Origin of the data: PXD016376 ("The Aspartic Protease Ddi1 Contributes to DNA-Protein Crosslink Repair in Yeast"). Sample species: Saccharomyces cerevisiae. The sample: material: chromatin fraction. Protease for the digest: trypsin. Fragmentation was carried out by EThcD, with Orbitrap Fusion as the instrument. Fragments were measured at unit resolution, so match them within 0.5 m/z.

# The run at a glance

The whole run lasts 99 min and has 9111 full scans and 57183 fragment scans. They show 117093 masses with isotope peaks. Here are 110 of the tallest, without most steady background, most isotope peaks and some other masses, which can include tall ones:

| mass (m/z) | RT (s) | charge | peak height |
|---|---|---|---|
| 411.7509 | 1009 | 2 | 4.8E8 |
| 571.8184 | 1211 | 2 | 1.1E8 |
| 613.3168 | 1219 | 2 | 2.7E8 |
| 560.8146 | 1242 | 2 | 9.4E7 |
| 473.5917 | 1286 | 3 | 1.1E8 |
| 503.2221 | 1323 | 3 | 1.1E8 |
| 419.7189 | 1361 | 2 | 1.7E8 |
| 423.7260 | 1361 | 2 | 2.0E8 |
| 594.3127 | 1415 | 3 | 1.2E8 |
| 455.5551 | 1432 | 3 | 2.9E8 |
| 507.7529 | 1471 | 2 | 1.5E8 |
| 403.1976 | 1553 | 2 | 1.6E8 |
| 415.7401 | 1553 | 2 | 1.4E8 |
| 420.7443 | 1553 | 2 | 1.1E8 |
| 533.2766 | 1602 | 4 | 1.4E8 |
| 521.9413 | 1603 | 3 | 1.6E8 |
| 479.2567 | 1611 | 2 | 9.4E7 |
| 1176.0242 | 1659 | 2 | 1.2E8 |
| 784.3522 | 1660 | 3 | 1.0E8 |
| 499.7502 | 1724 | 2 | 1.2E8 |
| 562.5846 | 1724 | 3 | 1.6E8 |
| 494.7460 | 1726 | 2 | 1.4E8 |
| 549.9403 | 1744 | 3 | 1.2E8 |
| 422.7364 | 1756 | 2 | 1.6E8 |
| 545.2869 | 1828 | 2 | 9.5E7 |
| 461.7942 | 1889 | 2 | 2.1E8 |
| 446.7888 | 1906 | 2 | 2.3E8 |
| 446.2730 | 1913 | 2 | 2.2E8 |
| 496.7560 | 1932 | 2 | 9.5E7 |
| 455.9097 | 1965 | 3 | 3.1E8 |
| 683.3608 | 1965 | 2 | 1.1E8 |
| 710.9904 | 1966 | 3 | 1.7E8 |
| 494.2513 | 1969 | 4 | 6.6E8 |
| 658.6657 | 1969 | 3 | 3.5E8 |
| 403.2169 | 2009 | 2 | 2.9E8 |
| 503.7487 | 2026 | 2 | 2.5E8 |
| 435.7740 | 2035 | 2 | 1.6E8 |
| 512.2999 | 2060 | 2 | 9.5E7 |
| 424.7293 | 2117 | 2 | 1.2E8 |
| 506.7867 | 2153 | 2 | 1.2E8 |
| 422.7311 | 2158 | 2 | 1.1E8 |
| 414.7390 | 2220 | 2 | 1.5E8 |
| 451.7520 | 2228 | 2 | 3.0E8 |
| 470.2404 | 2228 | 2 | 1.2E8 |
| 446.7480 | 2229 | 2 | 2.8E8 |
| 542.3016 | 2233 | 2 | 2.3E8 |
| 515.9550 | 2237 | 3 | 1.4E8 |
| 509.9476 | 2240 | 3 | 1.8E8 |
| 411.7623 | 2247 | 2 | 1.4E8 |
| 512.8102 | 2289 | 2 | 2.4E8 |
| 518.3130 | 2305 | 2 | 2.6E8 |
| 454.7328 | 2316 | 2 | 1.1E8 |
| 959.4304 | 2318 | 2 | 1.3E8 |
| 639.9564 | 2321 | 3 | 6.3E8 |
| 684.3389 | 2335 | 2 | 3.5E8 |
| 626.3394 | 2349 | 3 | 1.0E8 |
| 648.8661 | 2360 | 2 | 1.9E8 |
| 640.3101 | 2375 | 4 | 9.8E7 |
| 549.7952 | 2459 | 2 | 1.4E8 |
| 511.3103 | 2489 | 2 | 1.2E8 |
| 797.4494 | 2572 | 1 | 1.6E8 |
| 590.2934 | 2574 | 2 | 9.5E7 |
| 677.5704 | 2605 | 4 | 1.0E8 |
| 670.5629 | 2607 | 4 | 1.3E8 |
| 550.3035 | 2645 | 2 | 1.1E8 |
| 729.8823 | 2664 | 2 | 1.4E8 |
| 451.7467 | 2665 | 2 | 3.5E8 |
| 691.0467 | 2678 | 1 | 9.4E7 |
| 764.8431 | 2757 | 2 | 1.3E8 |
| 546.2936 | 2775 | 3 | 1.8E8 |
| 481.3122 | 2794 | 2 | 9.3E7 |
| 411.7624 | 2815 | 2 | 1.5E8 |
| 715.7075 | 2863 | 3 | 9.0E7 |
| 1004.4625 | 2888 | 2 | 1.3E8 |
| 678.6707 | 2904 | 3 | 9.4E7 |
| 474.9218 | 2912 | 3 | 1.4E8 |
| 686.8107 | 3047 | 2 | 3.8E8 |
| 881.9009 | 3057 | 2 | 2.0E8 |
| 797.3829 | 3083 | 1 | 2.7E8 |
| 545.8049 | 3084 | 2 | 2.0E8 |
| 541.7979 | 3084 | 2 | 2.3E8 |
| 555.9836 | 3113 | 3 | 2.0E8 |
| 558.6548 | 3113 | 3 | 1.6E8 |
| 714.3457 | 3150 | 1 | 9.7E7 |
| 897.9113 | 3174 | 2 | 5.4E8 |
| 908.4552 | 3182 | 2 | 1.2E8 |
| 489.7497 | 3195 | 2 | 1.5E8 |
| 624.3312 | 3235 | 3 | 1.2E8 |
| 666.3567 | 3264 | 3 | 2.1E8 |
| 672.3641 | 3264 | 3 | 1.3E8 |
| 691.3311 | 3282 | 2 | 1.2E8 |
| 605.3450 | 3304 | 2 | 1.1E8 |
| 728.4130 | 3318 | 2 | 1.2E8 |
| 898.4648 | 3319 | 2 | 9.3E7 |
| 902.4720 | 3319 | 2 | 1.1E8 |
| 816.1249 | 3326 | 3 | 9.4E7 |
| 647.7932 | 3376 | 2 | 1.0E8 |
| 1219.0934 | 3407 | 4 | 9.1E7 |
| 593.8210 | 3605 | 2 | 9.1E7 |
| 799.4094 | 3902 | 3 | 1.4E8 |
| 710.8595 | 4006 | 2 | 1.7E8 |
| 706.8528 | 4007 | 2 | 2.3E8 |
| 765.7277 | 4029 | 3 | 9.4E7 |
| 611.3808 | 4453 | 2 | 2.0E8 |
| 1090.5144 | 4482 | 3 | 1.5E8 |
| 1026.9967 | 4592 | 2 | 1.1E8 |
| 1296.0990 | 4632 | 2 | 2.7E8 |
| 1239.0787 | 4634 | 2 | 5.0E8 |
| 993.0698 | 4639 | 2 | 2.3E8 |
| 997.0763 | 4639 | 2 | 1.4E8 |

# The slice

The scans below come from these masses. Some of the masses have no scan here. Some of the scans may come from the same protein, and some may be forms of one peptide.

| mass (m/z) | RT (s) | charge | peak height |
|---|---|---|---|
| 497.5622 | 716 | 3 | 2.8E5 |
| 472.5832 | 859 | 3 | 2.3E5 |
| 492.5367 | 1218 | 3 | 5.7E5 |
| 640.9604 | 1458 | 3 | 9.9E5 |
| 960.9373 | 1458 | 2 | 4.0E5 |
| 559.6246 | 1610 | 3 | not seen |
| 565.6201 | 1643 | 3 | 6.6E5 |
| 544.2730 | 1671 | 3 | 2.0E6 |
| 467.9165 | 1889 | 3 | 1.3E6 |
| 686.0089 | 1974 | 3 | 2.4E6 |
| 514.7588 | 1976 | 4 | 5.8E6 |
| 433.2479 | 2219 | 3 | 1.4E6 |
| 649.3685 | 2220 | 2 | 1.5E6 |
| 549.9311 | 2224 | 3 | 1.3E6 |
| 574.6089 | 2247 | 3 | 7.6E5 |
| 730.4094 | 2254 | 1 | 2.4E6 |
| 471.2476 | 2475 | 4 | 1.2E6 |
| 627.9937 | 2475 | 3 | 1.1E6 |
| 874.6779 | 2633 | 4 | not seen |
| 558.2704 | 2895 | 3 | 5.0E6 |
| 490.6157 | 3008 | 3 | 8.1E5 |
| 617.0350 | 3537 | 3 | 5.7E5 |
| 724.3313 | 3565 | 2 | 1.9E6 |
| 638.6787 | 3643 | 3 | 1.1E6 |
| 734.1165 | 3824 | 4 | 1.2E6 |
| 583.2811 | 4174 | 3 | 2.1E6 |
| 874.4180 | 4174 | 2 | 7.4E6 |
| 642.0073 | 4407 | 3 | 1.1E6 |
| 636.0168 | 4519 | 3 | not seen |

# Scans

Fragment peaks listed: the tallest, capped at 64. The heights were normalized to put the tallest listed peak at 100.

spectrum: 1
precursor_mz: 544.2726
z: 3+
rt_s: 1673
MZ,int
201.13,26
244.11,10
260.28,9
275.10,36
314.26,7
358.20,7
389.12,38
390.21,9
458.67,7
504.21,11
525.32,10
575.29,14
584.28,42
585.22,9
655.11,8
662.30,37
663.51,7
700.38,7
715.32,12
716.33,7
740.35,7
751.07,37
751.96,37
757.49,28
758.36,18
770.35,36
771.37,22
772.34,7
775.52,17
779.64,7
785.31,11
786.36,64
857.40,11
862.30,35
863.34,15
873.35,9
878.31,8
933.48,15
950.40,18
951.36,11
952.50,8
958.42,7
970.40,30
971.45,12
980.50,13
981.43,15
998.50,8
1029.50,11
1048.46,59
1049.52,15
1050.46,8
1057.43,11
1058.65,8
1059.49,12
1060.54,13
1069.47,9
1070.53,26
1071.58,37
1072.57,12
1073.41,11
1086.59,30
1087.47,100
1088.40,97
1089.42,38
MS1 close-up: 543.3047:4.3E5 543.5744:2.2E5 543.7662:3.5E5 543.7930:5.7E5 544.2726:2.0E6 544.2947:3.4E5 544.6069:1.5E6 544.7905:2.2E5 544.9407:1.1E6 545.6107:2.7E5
Fragment matches:
* 244.11 = z2
* 260.28 = y2
* 275.10 = c2
* 358.20 = z3
* 389.12 = c3
* 504.21 = c4
* 575.29 = c5
* 584.28 = z5
* 662.30 = c6
* 715.32 = y6
* 757.49 = z14^2
* 770.35 = z7
* 786.36 = y7
* 857.40 = z8
* 862.30 = c8
* 873.35 = y8
* 933.48 = c9
* 970.40 = z9
* 1048.46 = c10
* 1057.43 = z10
Match: TRNDASLSADEPNLK
Certainty: very high, 99%

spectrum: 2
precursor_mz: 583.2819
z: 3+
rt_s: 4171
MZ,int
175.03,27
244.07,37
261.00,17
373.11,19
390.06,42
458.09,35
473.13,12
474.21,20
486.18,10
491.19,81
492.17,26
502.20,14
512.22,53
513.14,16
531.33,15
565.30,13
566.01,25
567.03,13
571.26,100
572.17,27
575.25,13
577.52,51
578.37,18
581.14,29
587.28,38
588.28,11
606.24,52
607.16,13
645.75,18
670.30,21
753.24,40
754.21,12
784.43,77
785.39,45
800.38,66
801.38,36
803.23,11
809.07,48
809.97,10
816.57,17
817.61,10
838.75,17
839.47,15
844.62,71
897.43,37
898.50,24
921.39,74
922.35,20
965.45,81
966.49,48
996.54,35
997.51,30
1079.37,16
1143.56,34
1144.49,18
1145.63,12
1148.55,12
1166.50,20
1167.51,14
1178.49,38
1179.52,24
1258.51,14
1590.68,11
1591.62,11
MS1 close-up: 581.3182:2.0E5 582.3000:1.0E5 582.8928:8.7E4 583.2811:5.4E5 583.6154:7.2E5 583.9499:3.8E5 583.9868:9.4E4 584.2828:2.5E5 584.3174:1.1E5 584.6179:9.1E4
Fragment matches:
* 175.03 = y1
* 244.07 = b2
* 261.00 = c2
* 373.11 = b3
* 390.06 = c3
* 458.09 = y3
* 474.21 = b4
* 491.19 = c4
* 571.26 = z4
* 577.52 = p-H2O^3
* 587.28 = y4
* 606.24 = c5
* 645.75 = b11^2
* 670.30 = z5
* 753.24 = c6
* 784.43 = z6
* 800.38 = y6
* 809.07 = z13^2
* 897.43 = z7
* 965.45 = c8
* 996.54 = z8
* 1079.37 = c9
* 1143.56 = z9
* 1178.49 = c10
* 1258.51 = z10
* 1590.68 = c13
Match: DQETDFVLNVEPWR
Certainty: very high, 99%

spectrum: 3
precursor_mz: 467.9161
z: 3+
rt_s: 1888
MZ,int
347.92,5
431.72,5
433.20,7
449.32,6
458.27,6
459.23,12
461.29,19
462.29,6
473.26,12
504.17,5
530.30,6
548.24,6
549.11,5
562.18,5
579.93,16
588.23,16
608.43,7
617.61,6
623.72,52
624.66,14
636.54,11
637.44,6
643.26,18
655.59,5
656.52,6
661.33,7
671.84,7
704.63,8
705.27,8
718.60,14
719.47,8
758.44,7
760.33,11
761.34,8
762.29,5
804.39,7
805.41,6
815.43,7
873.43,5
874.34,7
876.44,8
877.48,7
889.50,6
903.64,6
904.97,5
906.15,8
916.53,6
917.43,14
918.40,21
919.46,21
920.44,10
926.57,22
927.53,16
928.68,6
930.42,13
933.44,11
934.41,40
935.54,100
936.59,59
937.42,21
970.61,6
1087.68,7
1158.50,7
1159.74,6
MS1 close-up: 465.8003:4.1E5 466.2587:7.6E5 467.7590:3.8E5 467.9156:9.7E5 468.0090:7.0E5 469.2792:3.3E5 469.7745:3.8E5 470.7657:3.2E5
Fragment matches:
* 473.26 = z4
* 530.30 = c5
* 579.93 = z11^2
* 588.23 = z5
* 643.26 = c6
* 661.33 = y6
* 758.44 = c7
* 760.33 = z7
* 815.43 = c8
* 873.43 = z8
* 930.42 = c9
* 1158.50 = z11
Match: LNAITLDGDRADK
Certainty: very high, 99%

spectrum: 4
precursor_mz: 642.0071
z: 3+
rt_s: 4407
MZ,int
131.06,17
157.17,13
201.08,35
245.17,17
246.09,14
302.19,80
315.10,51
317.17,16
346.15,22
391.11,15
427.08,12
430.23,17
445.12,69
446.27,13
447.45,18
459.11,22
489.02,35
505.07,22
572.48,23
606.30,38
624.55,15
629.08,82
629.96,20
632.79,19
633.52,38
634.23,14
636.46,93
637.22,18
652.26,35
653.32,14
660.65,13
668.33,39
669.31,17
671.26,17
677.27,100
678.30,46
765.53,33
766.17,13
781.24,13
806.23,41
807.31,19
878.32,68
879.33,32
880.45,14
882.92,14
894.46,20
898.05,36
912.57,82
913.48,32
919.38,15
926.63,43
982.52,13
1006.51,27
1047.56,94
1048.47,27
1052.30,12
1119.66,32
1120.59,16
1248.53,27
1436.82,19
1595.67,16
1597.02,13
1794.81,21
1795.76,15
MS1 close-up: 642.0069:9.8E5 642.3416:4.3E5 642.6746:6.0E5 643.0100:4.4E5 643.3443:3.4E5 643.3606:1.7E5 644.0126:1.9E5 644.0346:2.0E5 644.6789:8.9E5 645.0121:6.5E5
Fragment matches:
* 131.06 = c1 or z1
* 201.08 = b2
* 245.17 = z2
* 346.15 = c3
* 459.11 = c4
* 489.02 = z4
* 505.07 = y4
* 572.48 = b10^2
* 606.30 = c5
* 632.79 = y10^2
* 652.26 = z5
* 660.65 = z11^2
* 668.33 = y5 or y11^2
* 677.27 = c6
* 765.53 = z6
* 781.24 = y6
* 806.23 = c7
* 878.32 = z7
* 894.46 = y7
* 898.05 = z15^2
* 919.38 = c8
* 1006.51 = z8
* 1047.56 = c9
* 1119.66 = z9
* 1248.53 = z10
* 1436.82 = c12
* 1595.67 = y13
* 1794.81 = z15 or c15
Match: LSQLFAEIQLIYDENK
Certainty: very high, 99%

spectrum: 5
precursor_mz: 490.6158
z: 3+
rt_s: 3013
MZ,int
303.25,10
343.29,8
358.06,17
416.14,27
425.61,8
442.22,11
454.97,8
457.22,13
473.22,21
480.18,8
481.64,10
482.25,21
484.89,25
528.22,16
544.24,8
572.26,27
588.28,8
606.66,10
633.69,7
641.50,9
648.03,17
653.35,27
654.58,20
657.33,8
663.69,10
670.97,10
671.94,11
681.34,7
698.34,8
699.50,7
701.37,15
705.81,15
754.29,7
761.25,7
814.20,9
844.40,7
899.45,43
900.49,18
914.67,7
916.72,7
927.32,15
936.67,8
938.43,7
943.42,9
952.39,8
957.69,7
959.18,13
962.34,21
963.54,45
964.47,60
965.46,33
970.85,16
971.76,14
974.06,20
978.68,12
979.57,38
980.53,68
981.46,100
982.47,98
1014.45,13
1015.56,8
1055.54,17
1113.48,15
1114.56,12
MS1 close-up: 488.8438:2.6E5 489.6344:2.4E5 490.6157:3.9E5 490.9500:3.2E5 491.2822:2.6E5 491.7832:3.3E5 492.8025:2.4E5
Fragment matches:
* 358.06 = z4
* 416.14 = c3
* 457.22 = z5
* 473.22 = y5
* 528.22 = z10^2
* 544.24 = c4
* 572.26 = z6
* 588.28 = y6
* 657.33 = c5
* 670.97 = y12^2 or c12^2
* 701.37 = z7
* 814.20 = z8
* 899.45 = c7
* 927.32 = z9
* 943.42 = y9
* 1014.45 = c8
* 1055.54 = z10
* 1113.48 = c9
Match: ERLQLLEDVVGAK
Certainty: very high, 99%

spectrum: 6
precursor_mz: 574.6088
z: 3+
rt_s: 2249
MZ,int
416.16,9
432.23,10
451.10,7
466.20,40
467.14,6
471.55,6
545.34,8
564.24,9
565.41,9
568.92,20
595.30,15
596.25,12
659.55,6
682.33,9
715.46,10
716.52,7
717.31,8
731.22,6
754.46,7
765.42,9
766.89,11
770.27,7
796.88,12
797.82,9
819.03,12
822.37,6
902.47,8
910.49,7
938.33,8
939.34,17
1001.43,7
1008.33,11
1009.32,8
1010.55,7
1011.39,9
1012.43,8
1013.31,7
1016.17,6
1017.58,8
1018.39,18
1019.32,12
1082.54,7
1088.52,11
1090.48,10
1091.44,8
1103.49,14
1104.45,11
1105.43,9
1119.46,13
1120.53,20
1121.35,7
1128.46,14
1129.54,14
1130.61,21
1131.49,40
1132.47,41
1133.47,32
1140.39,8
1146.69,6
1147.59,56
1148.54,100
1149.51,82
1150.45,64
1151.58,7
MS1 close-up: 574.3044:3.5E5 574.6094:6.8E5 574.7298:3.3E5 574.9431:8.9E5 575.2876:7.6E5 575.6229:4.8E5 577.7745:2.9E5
Fragment matches:
* 416.16 = z3
* 432.23 = y3
* 466.20 = c3
* 545.34 = z4
* 595.30 = c4
* 682.33 = c5
* 715.46 = y12^2 or z6
* 796.88 = y13^2 or c13^2
* 1008.33 = c8
* 1128.46 = z10
Match: EYRESDPNAVEWVK
Certainty: high, 85%
Not ruled out: other [very low, 15%]

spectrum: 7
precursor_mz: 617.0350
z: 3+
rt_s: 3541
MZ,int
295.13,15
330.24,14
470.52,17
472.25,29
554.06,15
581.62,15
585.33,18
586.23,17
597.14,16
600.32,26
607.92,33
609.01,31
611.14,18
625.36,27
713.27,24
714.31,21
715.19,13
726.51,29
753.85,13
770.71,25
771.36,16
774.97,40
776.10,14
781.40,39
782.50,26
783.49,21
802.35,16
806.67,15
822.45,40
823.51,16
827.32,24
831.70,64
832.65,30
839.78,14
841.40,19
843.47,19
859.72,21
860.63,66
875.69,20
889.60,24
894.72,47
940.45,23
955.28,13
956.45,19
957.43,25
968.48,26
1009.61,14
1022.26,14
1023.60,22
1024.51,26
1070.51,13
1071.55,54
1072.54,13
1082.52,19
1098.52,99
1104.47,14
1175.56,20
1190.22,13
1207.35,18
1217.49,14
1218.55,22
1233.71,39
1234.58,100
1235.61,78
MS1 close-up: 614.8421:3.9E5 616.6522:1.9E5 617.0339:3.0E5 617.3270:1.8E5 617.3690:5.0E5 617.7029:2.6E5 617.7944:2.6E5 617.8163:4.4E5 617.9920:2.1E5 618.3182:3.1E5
Fragment matches:
* 472.25 = z4
* 585.33 = z5
* 611.14 = p-H2O^3
* 625.36 = c6
* 713.27 = z6
* 726.51 = y12^2
* 774.97 = z13^2
* 781.40 = c7
* 831.70 = z14^2
* 839.78 = y14^2
* 841.40 = z7
* 860.63 = c15^2
* 894.72 = c8
* 956.45 = z8
* 1009.61 = c9
Match: NGLLPIRLDQQIIIDK
Certainty: very high, 99%

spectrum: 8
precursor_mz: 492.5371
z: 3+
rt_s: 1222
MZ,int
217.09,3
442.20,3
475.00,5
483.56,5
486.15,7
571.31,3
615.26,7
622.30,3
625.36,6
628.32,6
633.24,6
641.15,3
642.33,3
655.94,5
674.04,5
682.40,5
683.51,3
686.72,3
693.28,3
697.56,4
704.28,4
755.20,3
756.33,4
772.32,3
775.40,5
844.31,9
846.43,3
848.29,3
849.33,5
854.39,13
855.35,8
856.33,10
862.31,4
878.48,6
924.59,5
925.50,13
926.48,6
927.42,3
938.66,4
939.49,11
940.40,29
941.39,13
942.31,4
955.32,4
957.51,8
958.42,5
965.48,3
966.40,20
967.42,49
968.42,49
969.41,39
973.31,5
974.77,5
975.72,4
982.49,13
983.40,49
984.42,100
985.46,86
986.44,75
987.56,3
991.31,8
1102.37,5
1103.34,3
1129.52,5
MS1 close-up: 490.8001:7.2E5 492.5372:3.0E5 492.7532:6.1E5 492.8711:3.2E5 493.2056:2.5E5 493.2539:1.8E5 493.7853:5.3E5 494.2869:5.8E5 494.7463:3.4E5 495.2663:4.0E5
Fragment matches:
* 217.09 = b2
* 486.15 = c4
* 633.24 = z5
* 844.31 = c7
* 862.31 = z7
* 973.31 = c8
* 1102.37 = c9
Match: SEDHENDEEMIK
Certainty: high, 90%

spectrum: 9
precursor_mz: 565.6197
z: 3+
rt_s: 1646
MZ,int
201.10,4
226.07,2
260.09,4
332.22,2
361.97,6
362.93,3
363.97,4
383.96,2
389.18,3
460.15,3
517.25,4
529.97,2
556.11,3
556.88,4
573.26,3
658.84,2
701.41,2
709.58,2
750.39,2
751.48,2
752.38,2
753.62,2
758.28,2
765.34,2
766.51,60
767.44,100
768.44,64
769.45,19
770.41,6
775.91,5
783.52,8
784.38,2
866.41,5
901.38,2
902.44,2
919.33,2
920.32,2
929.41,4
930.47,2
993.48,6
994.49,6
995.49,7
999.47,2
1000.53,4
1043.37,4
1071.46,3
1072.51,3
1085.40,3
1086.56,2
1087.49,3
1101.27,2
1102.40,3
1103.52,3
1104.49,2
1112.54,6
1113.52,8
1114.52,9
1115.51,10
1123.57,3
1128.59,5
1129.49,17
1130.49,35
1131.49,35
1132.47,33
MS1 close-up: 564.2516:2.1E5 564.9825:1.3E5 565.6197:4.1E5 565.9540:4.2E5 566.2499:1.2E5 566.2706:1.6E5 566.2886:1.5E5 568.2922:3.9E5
Fragment matches:
* 460.15 = z5
* 517.25 = c4
* 573.26 = z6
* 767.44 = c6
* 783.52 = c14^2
* 866.41 = c7
* 929.41 = z9
* 995.49 = c8
* 1123.57 = c9
Match: QNEQLHVEQLSGGQK
Certainty: high, 90%

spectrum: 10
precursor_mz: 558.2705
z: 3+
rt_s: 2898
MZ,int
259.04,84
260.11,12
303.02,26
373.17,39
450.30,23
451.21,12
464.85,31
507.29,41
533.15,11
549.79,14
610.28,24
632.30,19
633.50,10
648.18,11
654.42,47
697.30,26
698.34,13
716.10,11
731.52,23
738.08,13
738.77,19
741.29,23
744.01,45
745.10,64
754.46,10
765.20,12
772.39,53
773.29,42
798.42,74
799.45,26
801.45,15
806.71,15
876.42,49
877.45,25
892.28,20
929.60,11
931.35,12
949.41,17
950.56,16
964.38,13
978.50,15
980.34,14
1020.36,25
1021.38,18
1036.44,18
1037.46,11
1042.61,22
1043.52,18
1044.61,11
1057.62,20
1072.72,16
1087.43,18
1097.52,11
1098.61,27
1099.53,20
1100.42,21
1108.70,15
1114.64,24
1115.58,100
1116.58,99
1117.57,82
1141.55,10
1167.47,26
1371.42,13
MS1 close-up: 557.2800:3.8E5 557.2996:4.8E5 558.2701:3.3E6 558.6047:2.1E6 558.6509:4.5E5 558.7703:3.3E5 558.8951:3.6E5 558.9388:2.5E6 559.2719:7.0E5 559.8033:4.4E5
Fragment matches:
* 303.02 = z3 or c2
* 373.17 = y7^2
* 450.30 = c3
* 464.85 = b8^2
* 507.29 = c4
* 533.15 = z5
* 632.30 = z6
* 648.18 = y6
* 654.42 = c5
* 741.29 = c6
* 744.01 = c13^2
* 772.39 = c14^2 or y14^2
* 798.42 = c7
* 876.42 = z8
* 892.28 = y8
* 949.41 = y9
* 1020.36 = z10
* 1036.44 = y10
* 1042.61 = c9
* 1141.55 = c10
* 1167.47 = z11
* 1371.42 = z13 or c12
Match: ERFGFSGFPVTEDGK
Certainty: very high, 99%

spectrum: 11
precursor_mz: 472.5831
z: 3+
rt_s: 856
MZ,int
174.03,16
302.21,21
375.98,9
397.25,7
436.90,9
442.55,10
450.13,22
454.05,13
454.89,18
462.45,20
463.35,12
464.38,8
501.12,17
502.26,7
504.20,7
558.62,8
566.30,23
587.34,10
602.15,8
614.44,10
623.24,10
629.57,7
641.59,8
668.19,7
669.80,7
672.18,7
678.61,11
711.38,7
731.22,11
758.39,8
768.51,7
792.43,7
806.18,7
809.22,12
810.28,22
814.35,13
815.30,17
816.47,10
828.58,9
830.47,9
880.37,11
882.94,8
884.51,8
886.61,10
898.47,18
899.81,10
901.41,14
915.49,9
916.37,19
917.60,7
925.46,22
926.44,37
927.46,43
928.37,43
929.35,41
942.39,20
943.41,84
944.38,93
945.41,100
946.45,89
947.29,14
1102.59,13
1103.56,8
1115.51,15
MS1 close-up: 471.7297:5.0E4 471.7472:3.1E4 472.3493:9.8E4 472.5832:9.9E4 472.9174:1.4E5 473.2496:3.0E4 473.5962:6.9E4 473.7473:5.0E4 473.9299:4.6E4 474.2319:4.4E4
Fragment matches:
* 174.03 = c1
* 302.21 = c2
* 450.13 = b8^2
* 501.12 = z4
* 566.30 = y10^2
* 587.34 = c5
* 602.15 = z5
* 731.22 = z6
* 815.30 = c7
* 830.47 = z7
* 916.37 = c8
* 945.41 = z8
* 1102.59 = c10
* 1115.51 = z10
Match: RQGIDVETEGRR
Certainty: very high, 99%

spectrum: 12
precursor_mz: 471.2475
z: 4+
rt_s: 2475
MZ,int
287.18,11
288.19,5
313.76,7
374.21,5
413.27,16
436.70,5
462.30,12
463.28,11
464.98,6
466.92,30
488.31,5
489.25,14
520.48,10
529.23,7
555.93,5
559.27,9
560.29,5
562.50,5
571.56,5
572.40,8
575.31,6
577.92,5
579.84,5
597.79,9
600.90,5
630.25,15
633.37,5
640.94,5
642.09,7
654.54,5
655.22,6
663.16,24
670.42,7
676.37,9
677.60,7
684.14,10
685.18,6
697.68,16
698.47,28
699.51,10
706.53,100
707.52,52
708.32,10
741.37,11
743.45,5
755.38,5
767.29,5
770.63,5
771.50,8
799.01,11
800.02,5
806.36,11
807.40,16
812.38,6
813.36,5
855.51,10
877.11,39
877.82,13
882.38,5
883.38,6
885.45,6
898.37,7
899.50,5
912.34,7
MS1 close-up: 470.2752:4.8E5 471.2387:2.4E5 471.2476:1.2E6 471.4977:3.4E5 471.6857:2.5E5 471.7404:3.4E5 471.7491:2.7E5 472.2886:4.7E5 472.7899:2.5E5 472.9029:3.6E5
Fragment matches:
* 287.18 = c2
* 488.31 = y4
* 489.25 = c4
* 520.48 = c9^2
* 559.27 = z5
* 575.31 = y5
* 597.79 = b11^2
* 663.16 = c12^2
* 706.53 = c13^2
* 741.37 = c6
* 799.01 = z15^2
* 855.51 = c7
* 877.11 = c16^2 or z16^2
Match: IRSDHDNAIDGLSEVIK
Certainty: very high, 99%

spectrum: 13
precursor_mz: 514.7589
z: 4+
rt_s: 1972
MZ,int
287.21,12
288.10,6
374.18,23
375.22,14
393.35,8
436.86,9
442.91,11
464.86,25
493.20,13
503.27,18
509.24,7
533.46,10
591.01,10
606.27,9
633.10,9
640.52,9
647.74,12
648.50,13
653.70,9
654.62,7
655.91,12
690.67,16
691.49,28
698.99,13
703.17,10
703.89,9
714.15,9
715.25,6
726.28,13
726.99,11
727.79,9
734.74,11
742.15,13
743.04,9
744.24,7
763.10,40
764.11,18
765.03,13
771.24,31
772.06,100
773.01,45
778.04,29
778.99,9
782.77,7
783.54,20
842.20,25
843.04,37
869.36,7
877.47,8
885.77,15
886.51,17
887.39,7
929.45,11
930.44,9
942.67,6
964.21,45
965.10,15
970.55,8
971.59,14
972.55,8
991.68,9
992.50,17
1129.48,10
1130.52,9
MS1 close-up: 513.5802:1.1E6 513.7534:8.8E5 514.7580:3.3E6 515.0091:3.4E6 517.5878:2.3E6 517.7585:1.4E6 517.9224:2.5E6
Fragment matches:
* 287.21 = z2
* 374.18 = z3
* 493.20 = c4
* 503.27 = z4
* 533.46 = z9^2
* 591.01 = z10^2
* 606.27 = c5
* 640.52 = z11^2
* 648.50 = y11^2
* 698.99 = y12^2
* 726.28 = z13^2
* 778.04 = c14^2
* 877.47 = c8
* 964.21 = c17^2
* 992.50 = c9
* 1129.48 = c10
Match: VDC[Carbamidomethyl]TLATVDHNIPTESRK
Certainty: very high, 99%

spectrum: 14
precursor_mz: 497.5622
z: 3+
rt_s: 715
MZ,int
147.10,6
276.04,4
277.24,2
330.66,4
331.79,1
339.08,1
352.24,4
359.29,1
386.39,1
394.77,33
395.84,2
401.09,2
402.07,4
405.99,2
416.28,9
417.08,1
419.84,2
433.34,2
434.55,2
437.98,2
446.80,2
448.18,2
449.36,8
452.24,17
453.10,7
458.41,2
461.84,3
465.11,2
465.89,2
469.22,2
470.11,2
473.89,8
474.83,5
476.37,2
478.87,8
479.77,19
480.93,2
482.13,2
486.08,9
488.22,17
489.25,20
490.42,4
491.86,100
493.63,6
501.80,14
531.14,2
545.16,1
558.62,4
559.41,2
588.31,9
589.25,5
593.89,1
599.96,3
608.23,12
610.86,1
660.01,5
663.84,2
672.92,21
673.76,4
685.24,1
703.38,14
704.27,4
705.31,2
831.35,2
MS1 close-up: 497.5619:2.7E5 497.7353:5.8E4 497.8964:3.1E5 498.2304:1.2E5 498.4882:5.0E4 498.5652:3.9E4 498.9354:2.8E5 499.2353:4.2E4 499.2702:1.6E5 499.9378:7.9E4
Fragment matches:
* 147.10 = y1
* 276.04 = y2
* 394.77 = b7^2
* 416.28 = y7^2
* 452.24 = b8^2
* 473.89 = y8^2
* 489.25 = y4
* 491.86 = p-H2O^3
* 501.80 = b9^2
* 588.31 = y5
* 608.23 = b11^2
* 672.92 = b12^2
* 703.38 = y6
Match: RSGEDDQDVNVEK
Certainty: moderate, 75%
Not ruled out: other [very low, 25%]

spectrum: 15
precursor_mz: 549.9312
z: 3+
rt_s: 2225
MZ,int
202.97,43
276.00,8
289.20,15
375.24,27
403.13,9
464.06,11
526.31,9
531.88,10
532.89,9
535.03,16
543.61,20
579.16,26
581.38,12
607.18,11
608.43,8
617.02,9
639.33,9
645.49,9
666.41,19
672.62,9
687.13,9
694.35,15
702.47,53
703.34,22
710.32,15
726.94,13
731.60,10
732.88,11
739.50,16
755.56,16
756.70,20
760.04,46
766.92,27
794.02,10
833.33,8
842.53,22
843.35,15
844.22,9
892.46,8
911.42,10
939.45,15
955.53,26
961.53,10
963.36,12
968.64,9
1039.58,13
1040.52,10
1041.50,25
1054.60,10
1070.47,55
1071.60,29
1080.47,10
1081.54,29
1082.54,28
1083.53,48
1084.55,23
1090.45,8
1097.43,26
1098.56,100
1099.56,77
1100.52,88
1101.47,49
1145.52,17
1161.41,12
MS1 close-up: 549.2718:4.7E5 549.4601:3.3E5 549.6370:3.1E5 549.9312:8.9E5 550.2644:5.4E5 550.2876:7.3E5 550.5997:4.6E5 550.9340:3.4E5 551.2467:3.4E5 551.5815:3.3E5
Fragment matches:
* 375.24 = c3
* 464.06 = z4
* 579.16 = z5
* 581.38 = y10^2
* 694.35 = z6
* 702.47 = z12^2
* 710.32 = y6 or y12^2
* 760.04 = c13^2
* 766.92 = z13^2
* 842.53 = c7
* 955.53 = c8
* 1070.47 = c9
* 1145.52 = z10
* 1161.41 = y10
Match: VEEEIKPLDDMDSK
Certainty: very high, 99%

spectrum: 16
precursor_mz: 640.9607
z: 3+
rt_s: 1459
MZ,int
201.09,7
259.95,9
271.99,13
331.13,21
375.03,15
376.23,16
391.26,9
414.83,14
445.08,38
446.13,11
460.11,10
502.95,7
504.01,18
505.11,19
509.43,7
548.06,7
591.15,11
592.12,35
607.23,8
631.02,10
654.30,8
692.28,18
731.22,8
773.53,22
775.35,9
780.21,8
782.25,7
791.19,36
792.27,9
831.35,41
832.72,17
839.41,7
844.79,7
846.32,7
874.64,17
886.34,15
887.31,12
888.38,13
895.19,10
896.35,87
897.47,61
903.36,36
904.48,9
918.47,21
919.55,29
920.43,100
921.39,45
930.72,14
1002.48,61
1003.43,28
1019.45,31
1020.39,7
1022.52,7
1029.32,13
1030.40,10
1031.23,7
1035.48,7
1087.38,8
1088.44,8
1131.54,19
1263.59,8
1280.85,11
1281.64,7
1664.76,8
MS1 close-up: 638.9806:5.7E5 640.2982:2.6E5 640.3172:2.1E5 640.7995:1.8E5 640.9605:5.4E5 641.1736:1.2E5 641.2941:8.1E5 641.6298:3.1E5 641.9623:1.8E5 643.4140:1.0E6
Fragment matches:
* 331.13 = a3
* 375.03 = z3
* 376.23 = c3
* 391.26 = y3
* 591.15 = c5 or z5
* 607.23 = y5
* 631.02 = y11^2
* 692.28 = z6
* 775.35 = c7
* 791.19 = z7
* 831.35 = z15^2
* 839.41 = y15^2
* 886.34 = b8
* 888.38 = b16^2
* 896.35 = c16^2
* 903.36 = c8
* 920.43 = z8
* 1002.48 = c9
* 1019.45 = z9
* 1035.48 = y9
* 1131.54 = c10
Match: DQDQSSPKVEVTSEDEK
Certainty: very high, 99%

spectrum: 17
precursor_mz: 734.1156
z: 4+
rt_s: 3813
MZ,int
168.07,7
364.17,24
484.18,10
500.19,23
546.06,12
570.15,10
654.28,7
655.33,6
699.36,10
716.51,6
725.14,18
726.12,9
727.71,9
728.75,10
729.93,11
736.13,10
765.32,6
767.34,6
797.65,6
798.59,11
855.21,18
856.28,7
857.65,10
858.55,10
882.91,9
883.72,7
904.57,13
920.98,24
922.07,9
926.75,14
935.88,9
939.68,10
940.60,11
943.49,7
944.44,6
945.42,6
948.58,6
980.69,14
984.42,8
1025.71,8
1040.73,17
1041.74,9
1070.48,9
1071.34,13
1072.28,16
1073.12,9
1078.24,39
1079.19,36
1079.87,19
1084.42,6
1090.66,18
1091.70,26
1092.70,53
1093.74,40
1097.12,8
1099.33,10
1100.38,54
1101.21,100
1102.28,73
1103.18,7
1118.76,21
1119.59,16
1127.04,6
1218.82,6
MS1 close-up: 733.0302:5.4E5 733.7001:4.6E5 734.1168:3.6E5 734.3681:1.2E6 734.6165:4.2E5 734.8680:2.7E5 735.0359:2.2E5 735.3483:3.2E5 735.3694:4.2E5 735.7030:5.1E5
Fragment matches:
* 500.19 = c4
* 570.15 = z4 or b5
* 699.36 = z5
* 882.91 = z15^2
* 926.75 = y16^2 or c19^2
* 940.60 = b9
* 984.42 = y7
* 1040.73 = c21^2
* 1090.66 = z20^2
* 1118.76 = c22^2
Match: THLMSPAMAAAAGIAGHFVDIREFEYK
Certainty: high, 95%

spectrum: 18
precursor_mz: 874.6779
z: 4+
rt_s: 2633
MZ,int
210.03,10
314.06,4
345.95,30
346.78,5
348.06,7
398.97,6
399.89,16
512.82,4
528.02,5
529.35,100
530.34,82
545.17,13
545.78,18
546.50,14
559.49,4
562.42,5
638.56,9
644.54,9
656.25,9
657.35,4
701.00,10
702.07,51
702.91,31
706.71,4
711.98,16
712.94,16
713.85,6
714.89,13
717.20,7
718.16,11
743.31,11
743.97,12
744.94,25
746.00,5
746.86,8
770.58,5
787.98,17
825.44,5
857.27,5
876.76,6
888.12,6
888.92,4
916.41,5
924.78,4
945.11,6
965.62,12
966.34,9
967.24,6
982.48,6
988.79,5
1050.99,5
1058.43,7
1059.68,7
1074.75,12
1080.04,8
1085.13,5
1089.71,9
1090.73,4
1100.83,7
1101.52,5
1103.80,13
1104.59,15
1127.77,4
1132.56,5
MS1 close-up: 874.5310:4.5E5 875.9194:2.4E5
Fragment matches: none
Match: no reliable match

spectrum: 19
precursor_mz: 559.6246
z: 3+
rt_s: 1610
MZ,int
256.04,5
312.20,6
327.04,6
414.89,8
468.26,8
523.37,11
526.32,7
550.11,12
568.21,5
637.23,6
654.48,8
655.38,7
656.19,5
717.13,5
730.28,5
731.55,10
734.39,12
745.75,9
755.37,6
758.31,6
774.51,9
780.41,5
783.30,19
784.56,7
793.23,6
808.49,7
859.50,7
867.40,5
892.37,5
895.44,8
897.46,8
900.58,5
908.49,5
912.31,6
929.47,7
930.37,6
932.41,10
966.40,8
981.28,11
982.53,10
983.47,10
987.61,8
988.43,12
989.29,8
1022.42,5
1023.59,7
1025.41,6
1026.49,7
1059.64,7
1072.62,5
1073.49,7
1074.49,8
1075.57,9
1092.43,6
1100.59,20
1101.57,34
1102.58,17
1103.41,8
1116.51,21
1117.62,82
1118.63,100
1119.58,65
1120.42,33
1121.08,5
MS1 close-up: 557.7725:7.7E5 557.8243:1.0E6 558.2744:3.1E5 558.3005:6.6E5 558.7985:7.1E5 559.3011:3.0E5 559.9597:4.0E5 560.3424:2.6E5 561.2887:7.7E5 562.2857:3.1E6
Fragment matches:
* 523.37 = a5
* 526.32 = z5
* 774.51 = c14^2
* 783.30 = z7
* 895.44 = c8
* 1023.59 = c9
* 1117.62 = b10-H2O
Match: THAQLTPEQEQGIPK
Certainty: high, 95%

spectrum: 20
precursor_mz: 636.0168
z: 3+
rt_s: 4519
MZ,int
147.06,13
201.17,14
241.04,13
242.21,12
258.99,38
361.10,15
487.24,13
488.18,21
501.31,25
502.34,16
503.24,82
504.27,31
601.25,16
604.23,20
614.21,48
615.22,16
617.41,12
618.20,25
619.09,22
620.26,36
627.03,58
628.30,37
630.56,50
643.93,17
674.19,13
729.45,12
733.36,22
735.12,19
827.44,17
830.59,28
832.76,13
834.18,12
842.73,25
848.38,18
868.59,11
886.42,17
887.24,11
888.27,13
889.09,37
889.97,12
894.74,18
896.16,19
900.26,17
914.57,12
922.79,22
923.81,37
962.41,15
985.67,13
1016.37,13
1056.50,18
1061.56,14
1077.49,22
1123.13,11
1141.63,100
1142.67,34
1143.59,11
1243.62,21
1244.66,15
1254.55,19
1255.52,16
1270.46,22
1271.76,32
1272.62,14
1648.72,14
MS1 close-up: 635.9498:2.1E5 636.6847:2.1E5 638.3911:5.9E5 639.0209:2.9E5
Fragment matches:
* 147.06 = y1
* 258.99 = c2
* 501.31 = c4
* 503.24 = z4
* 604.23 = z5
* 614.21 = c5
* 620.26 = y5
* 643.93 = b11^2
* 733.36 = y6
* 962.41 = c8
* 1016.37 = z9
* 1077.49 = c9
* 1648.72 = z14
Match: QILEINYADILTVLC[Carbamidomethyl]K
Certainty: very high, 98%

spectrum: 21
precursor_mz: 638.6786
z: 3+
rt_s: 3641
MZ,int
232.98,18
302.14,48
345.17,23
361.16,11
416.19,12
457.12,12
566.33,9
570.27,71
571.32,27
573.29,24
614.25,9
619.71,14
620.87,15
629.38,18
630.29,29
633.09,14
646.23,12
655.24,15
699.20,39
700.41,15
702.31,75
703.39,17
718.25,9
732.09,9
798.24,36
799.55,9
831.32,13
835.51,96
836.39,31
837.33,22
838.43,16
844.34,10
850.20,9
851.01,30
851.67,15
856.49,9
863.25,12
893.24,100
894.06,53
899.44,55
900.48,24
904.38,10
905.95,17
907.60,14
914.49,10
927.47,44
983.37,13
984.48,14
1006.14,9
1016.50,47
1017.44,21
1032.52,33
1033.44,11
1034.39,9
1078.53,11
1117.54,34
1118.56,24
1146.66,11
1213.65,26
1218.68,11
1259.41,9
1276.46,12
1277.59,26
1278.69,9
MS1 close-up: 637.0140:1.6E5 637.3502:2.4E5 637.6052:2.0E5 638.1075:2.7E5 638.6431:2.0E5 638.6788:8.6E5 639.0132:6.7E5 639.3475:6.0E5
Fragment matches:
* 345.17 = z3
* 361.16 = y3
* 457.12 = c4
* 570.27 = c5
* 573.29 = z5
* 699.20 = c6
* 702.31 = z6
* 718.25 = y6
* 798.24 = c7
* 835.51 = z14^2
* 893.24 = c15^2 or z15^2
* 899.44 = c8
* 904.38 = y7
* 1016.50 = z8
* 1032.52 = y8
* 1117.54 = z9
* 1213.65 = c10
Match: LDNPIEVTKWEIDLTK
Certainty: very high, 99%

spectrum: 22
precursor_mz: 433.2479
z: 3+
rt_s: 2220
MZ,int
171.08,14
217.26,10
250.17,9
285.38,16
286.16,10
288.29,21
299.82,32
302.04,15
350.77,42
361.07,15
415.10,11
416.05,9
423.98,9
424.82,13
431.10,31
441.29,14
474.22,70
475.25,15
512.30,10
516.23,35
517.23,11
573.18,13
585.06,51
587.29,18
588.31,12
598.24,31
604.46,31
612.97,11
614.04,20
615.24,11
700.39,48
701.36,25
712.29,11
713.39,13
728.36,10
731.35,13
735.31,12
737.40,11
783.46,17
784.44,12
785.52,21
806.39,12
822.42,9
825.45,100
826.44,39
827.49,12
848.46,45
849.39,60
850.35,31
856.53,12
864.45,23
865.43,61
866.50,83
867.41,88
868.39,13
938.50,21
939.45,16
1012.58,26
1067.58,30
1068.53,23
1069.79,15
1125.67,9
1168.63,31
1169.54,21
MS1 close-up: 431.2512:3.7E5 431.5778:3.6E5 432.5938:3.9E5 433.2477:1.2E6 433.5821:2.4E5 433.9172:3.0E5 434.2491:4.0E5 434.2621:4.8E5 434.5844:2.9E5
Fragment matches:
* 288.29 = c2
* 350.77 = y6^2
* 361.07 = z3
* 474.22 = z4
* 516.23 = c4
* 585.06 = c10^2
* 587.29 = z5
* 598.24 = b5
* 700.39 = y6
* 712.29 = c6
* 783.46 = z7
* 825.45 = c7
* 938.50 = c8
* 1067.58 = c9
* 1125.67 = z10
* 1168.63 = c10
Match: RNMPVPILETK
Certainty: very high, 99%

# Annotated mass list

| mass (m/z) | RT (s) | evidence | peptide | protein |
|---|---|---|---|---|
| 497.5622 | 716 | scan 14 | RSGEDDQDVNVEK (uncertain) | SSF1, if the peptide is right |
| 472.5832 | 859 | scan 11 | RQGIDVETEGRR | DNF1 |
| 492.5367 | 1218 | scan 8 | SEDHENDEEMIK | VPS13 |
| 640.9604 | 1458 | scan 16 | DQDQSSPKVEVTSEDEK | LEU1 |
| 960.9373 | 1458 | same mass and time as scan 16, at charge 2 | DQDQSSPKVEVTSEDEK | LEU1 |
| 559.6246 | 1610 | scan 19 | THAQLTPEQEQGIPK | SSF1 |
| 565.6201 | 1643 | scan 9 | QNEQLHVEQLSGGQK | SMC3 |
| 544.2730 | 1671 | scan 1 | TRNDASLSADEPNLK | MYO2 |
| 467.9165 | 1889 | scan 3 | LNAITLDGDRADK | SMC3 |
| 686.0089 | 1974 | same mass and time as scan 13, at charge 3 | VDC[Carbamidomethyl]TLATVDHNIPTESRK | LEU1 |
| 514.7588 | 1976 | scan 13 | VDC[Carbamidomethyl]TLATVDHNIPTESRK | LEU1 |
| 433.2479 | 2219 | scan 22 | RNMPVPILETK | ACC1 |
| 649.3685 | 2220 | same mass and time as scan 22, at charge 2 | RNMPVPILETK | ACC1 |
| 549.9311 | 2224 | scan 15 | VEEEIKPLDDMDSK | HNM1 |
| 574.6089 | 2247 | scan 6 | EYRESDPNAVEWVK | SRV2 |
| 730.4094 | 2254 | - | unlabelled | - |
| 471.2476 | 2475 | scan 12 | IRSDHDNAIDGLSEVIK | ACC1 |
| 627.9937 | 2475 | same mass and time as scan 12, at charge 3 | IRSDHDNAIDGLSEVIK | ACC1 |
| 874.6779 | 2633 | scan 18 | unlabelled | - |
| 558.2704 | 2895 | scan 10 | ERFGFSGFPVTEDGK | IMD3 |
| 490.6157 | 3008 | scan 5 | ERLQLLEDVVGAK | SMC3 |
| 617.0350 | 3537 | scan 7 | NGLLPIRLDQQIIIDK | LEU1 |
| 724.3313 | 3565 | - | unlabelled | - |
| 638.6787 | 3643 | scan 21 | LDNPIEVTKWEIDLTK | GRS1 |
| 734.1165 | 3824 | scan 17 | THLMSPAMAAAAGIAGHFVDIREFEYK | LEU1 |
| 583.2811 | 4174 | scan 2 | DQETDFVLNVEPWR | LEU1 |
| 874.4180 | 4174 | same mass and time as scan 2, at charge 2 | DQETDFVLNVEPWR | LEU1 |
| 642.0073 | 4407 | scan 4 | LSQLFAEIQLIYDENK | TY2B-F (or a close relative) |
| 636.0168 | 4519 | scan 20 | QILEINYADILTVLC[Carbamidomethyl]K | TY2B-F (or a close relative) |

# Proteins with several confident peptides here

- Scans 2, 7, 13, 16 and 17: 5 peptides of 3-isopropylmalate dehydratase (LEU1, P07264). These scans cover residues 61-78, 456-499, 600-613 and 662-677 of its 779 residues.
- Scans 3, 5 and 9: 3 peptides of Structural maintenance of chromosomes protein 3 (SMC3, P47037). These scans cover residues 161-173, 656-668 and 1117-1131 of its 1230 residues.
- Scans 4 and 20: 2 peptides of Transposon Ty2-F Gag-Pol polyprotein (TY2B-F, P0CX63). These scans cover residues 235-250 and 332-347 of its 1770 residues. Each could also come from a close relative.
- Scans 12 and 22: 2 peptides of Acetyl-CoA carboxylase (ACC1, Q00955). These scans cover residues 1814-1824 and 2202-2218 of its 2233 residues.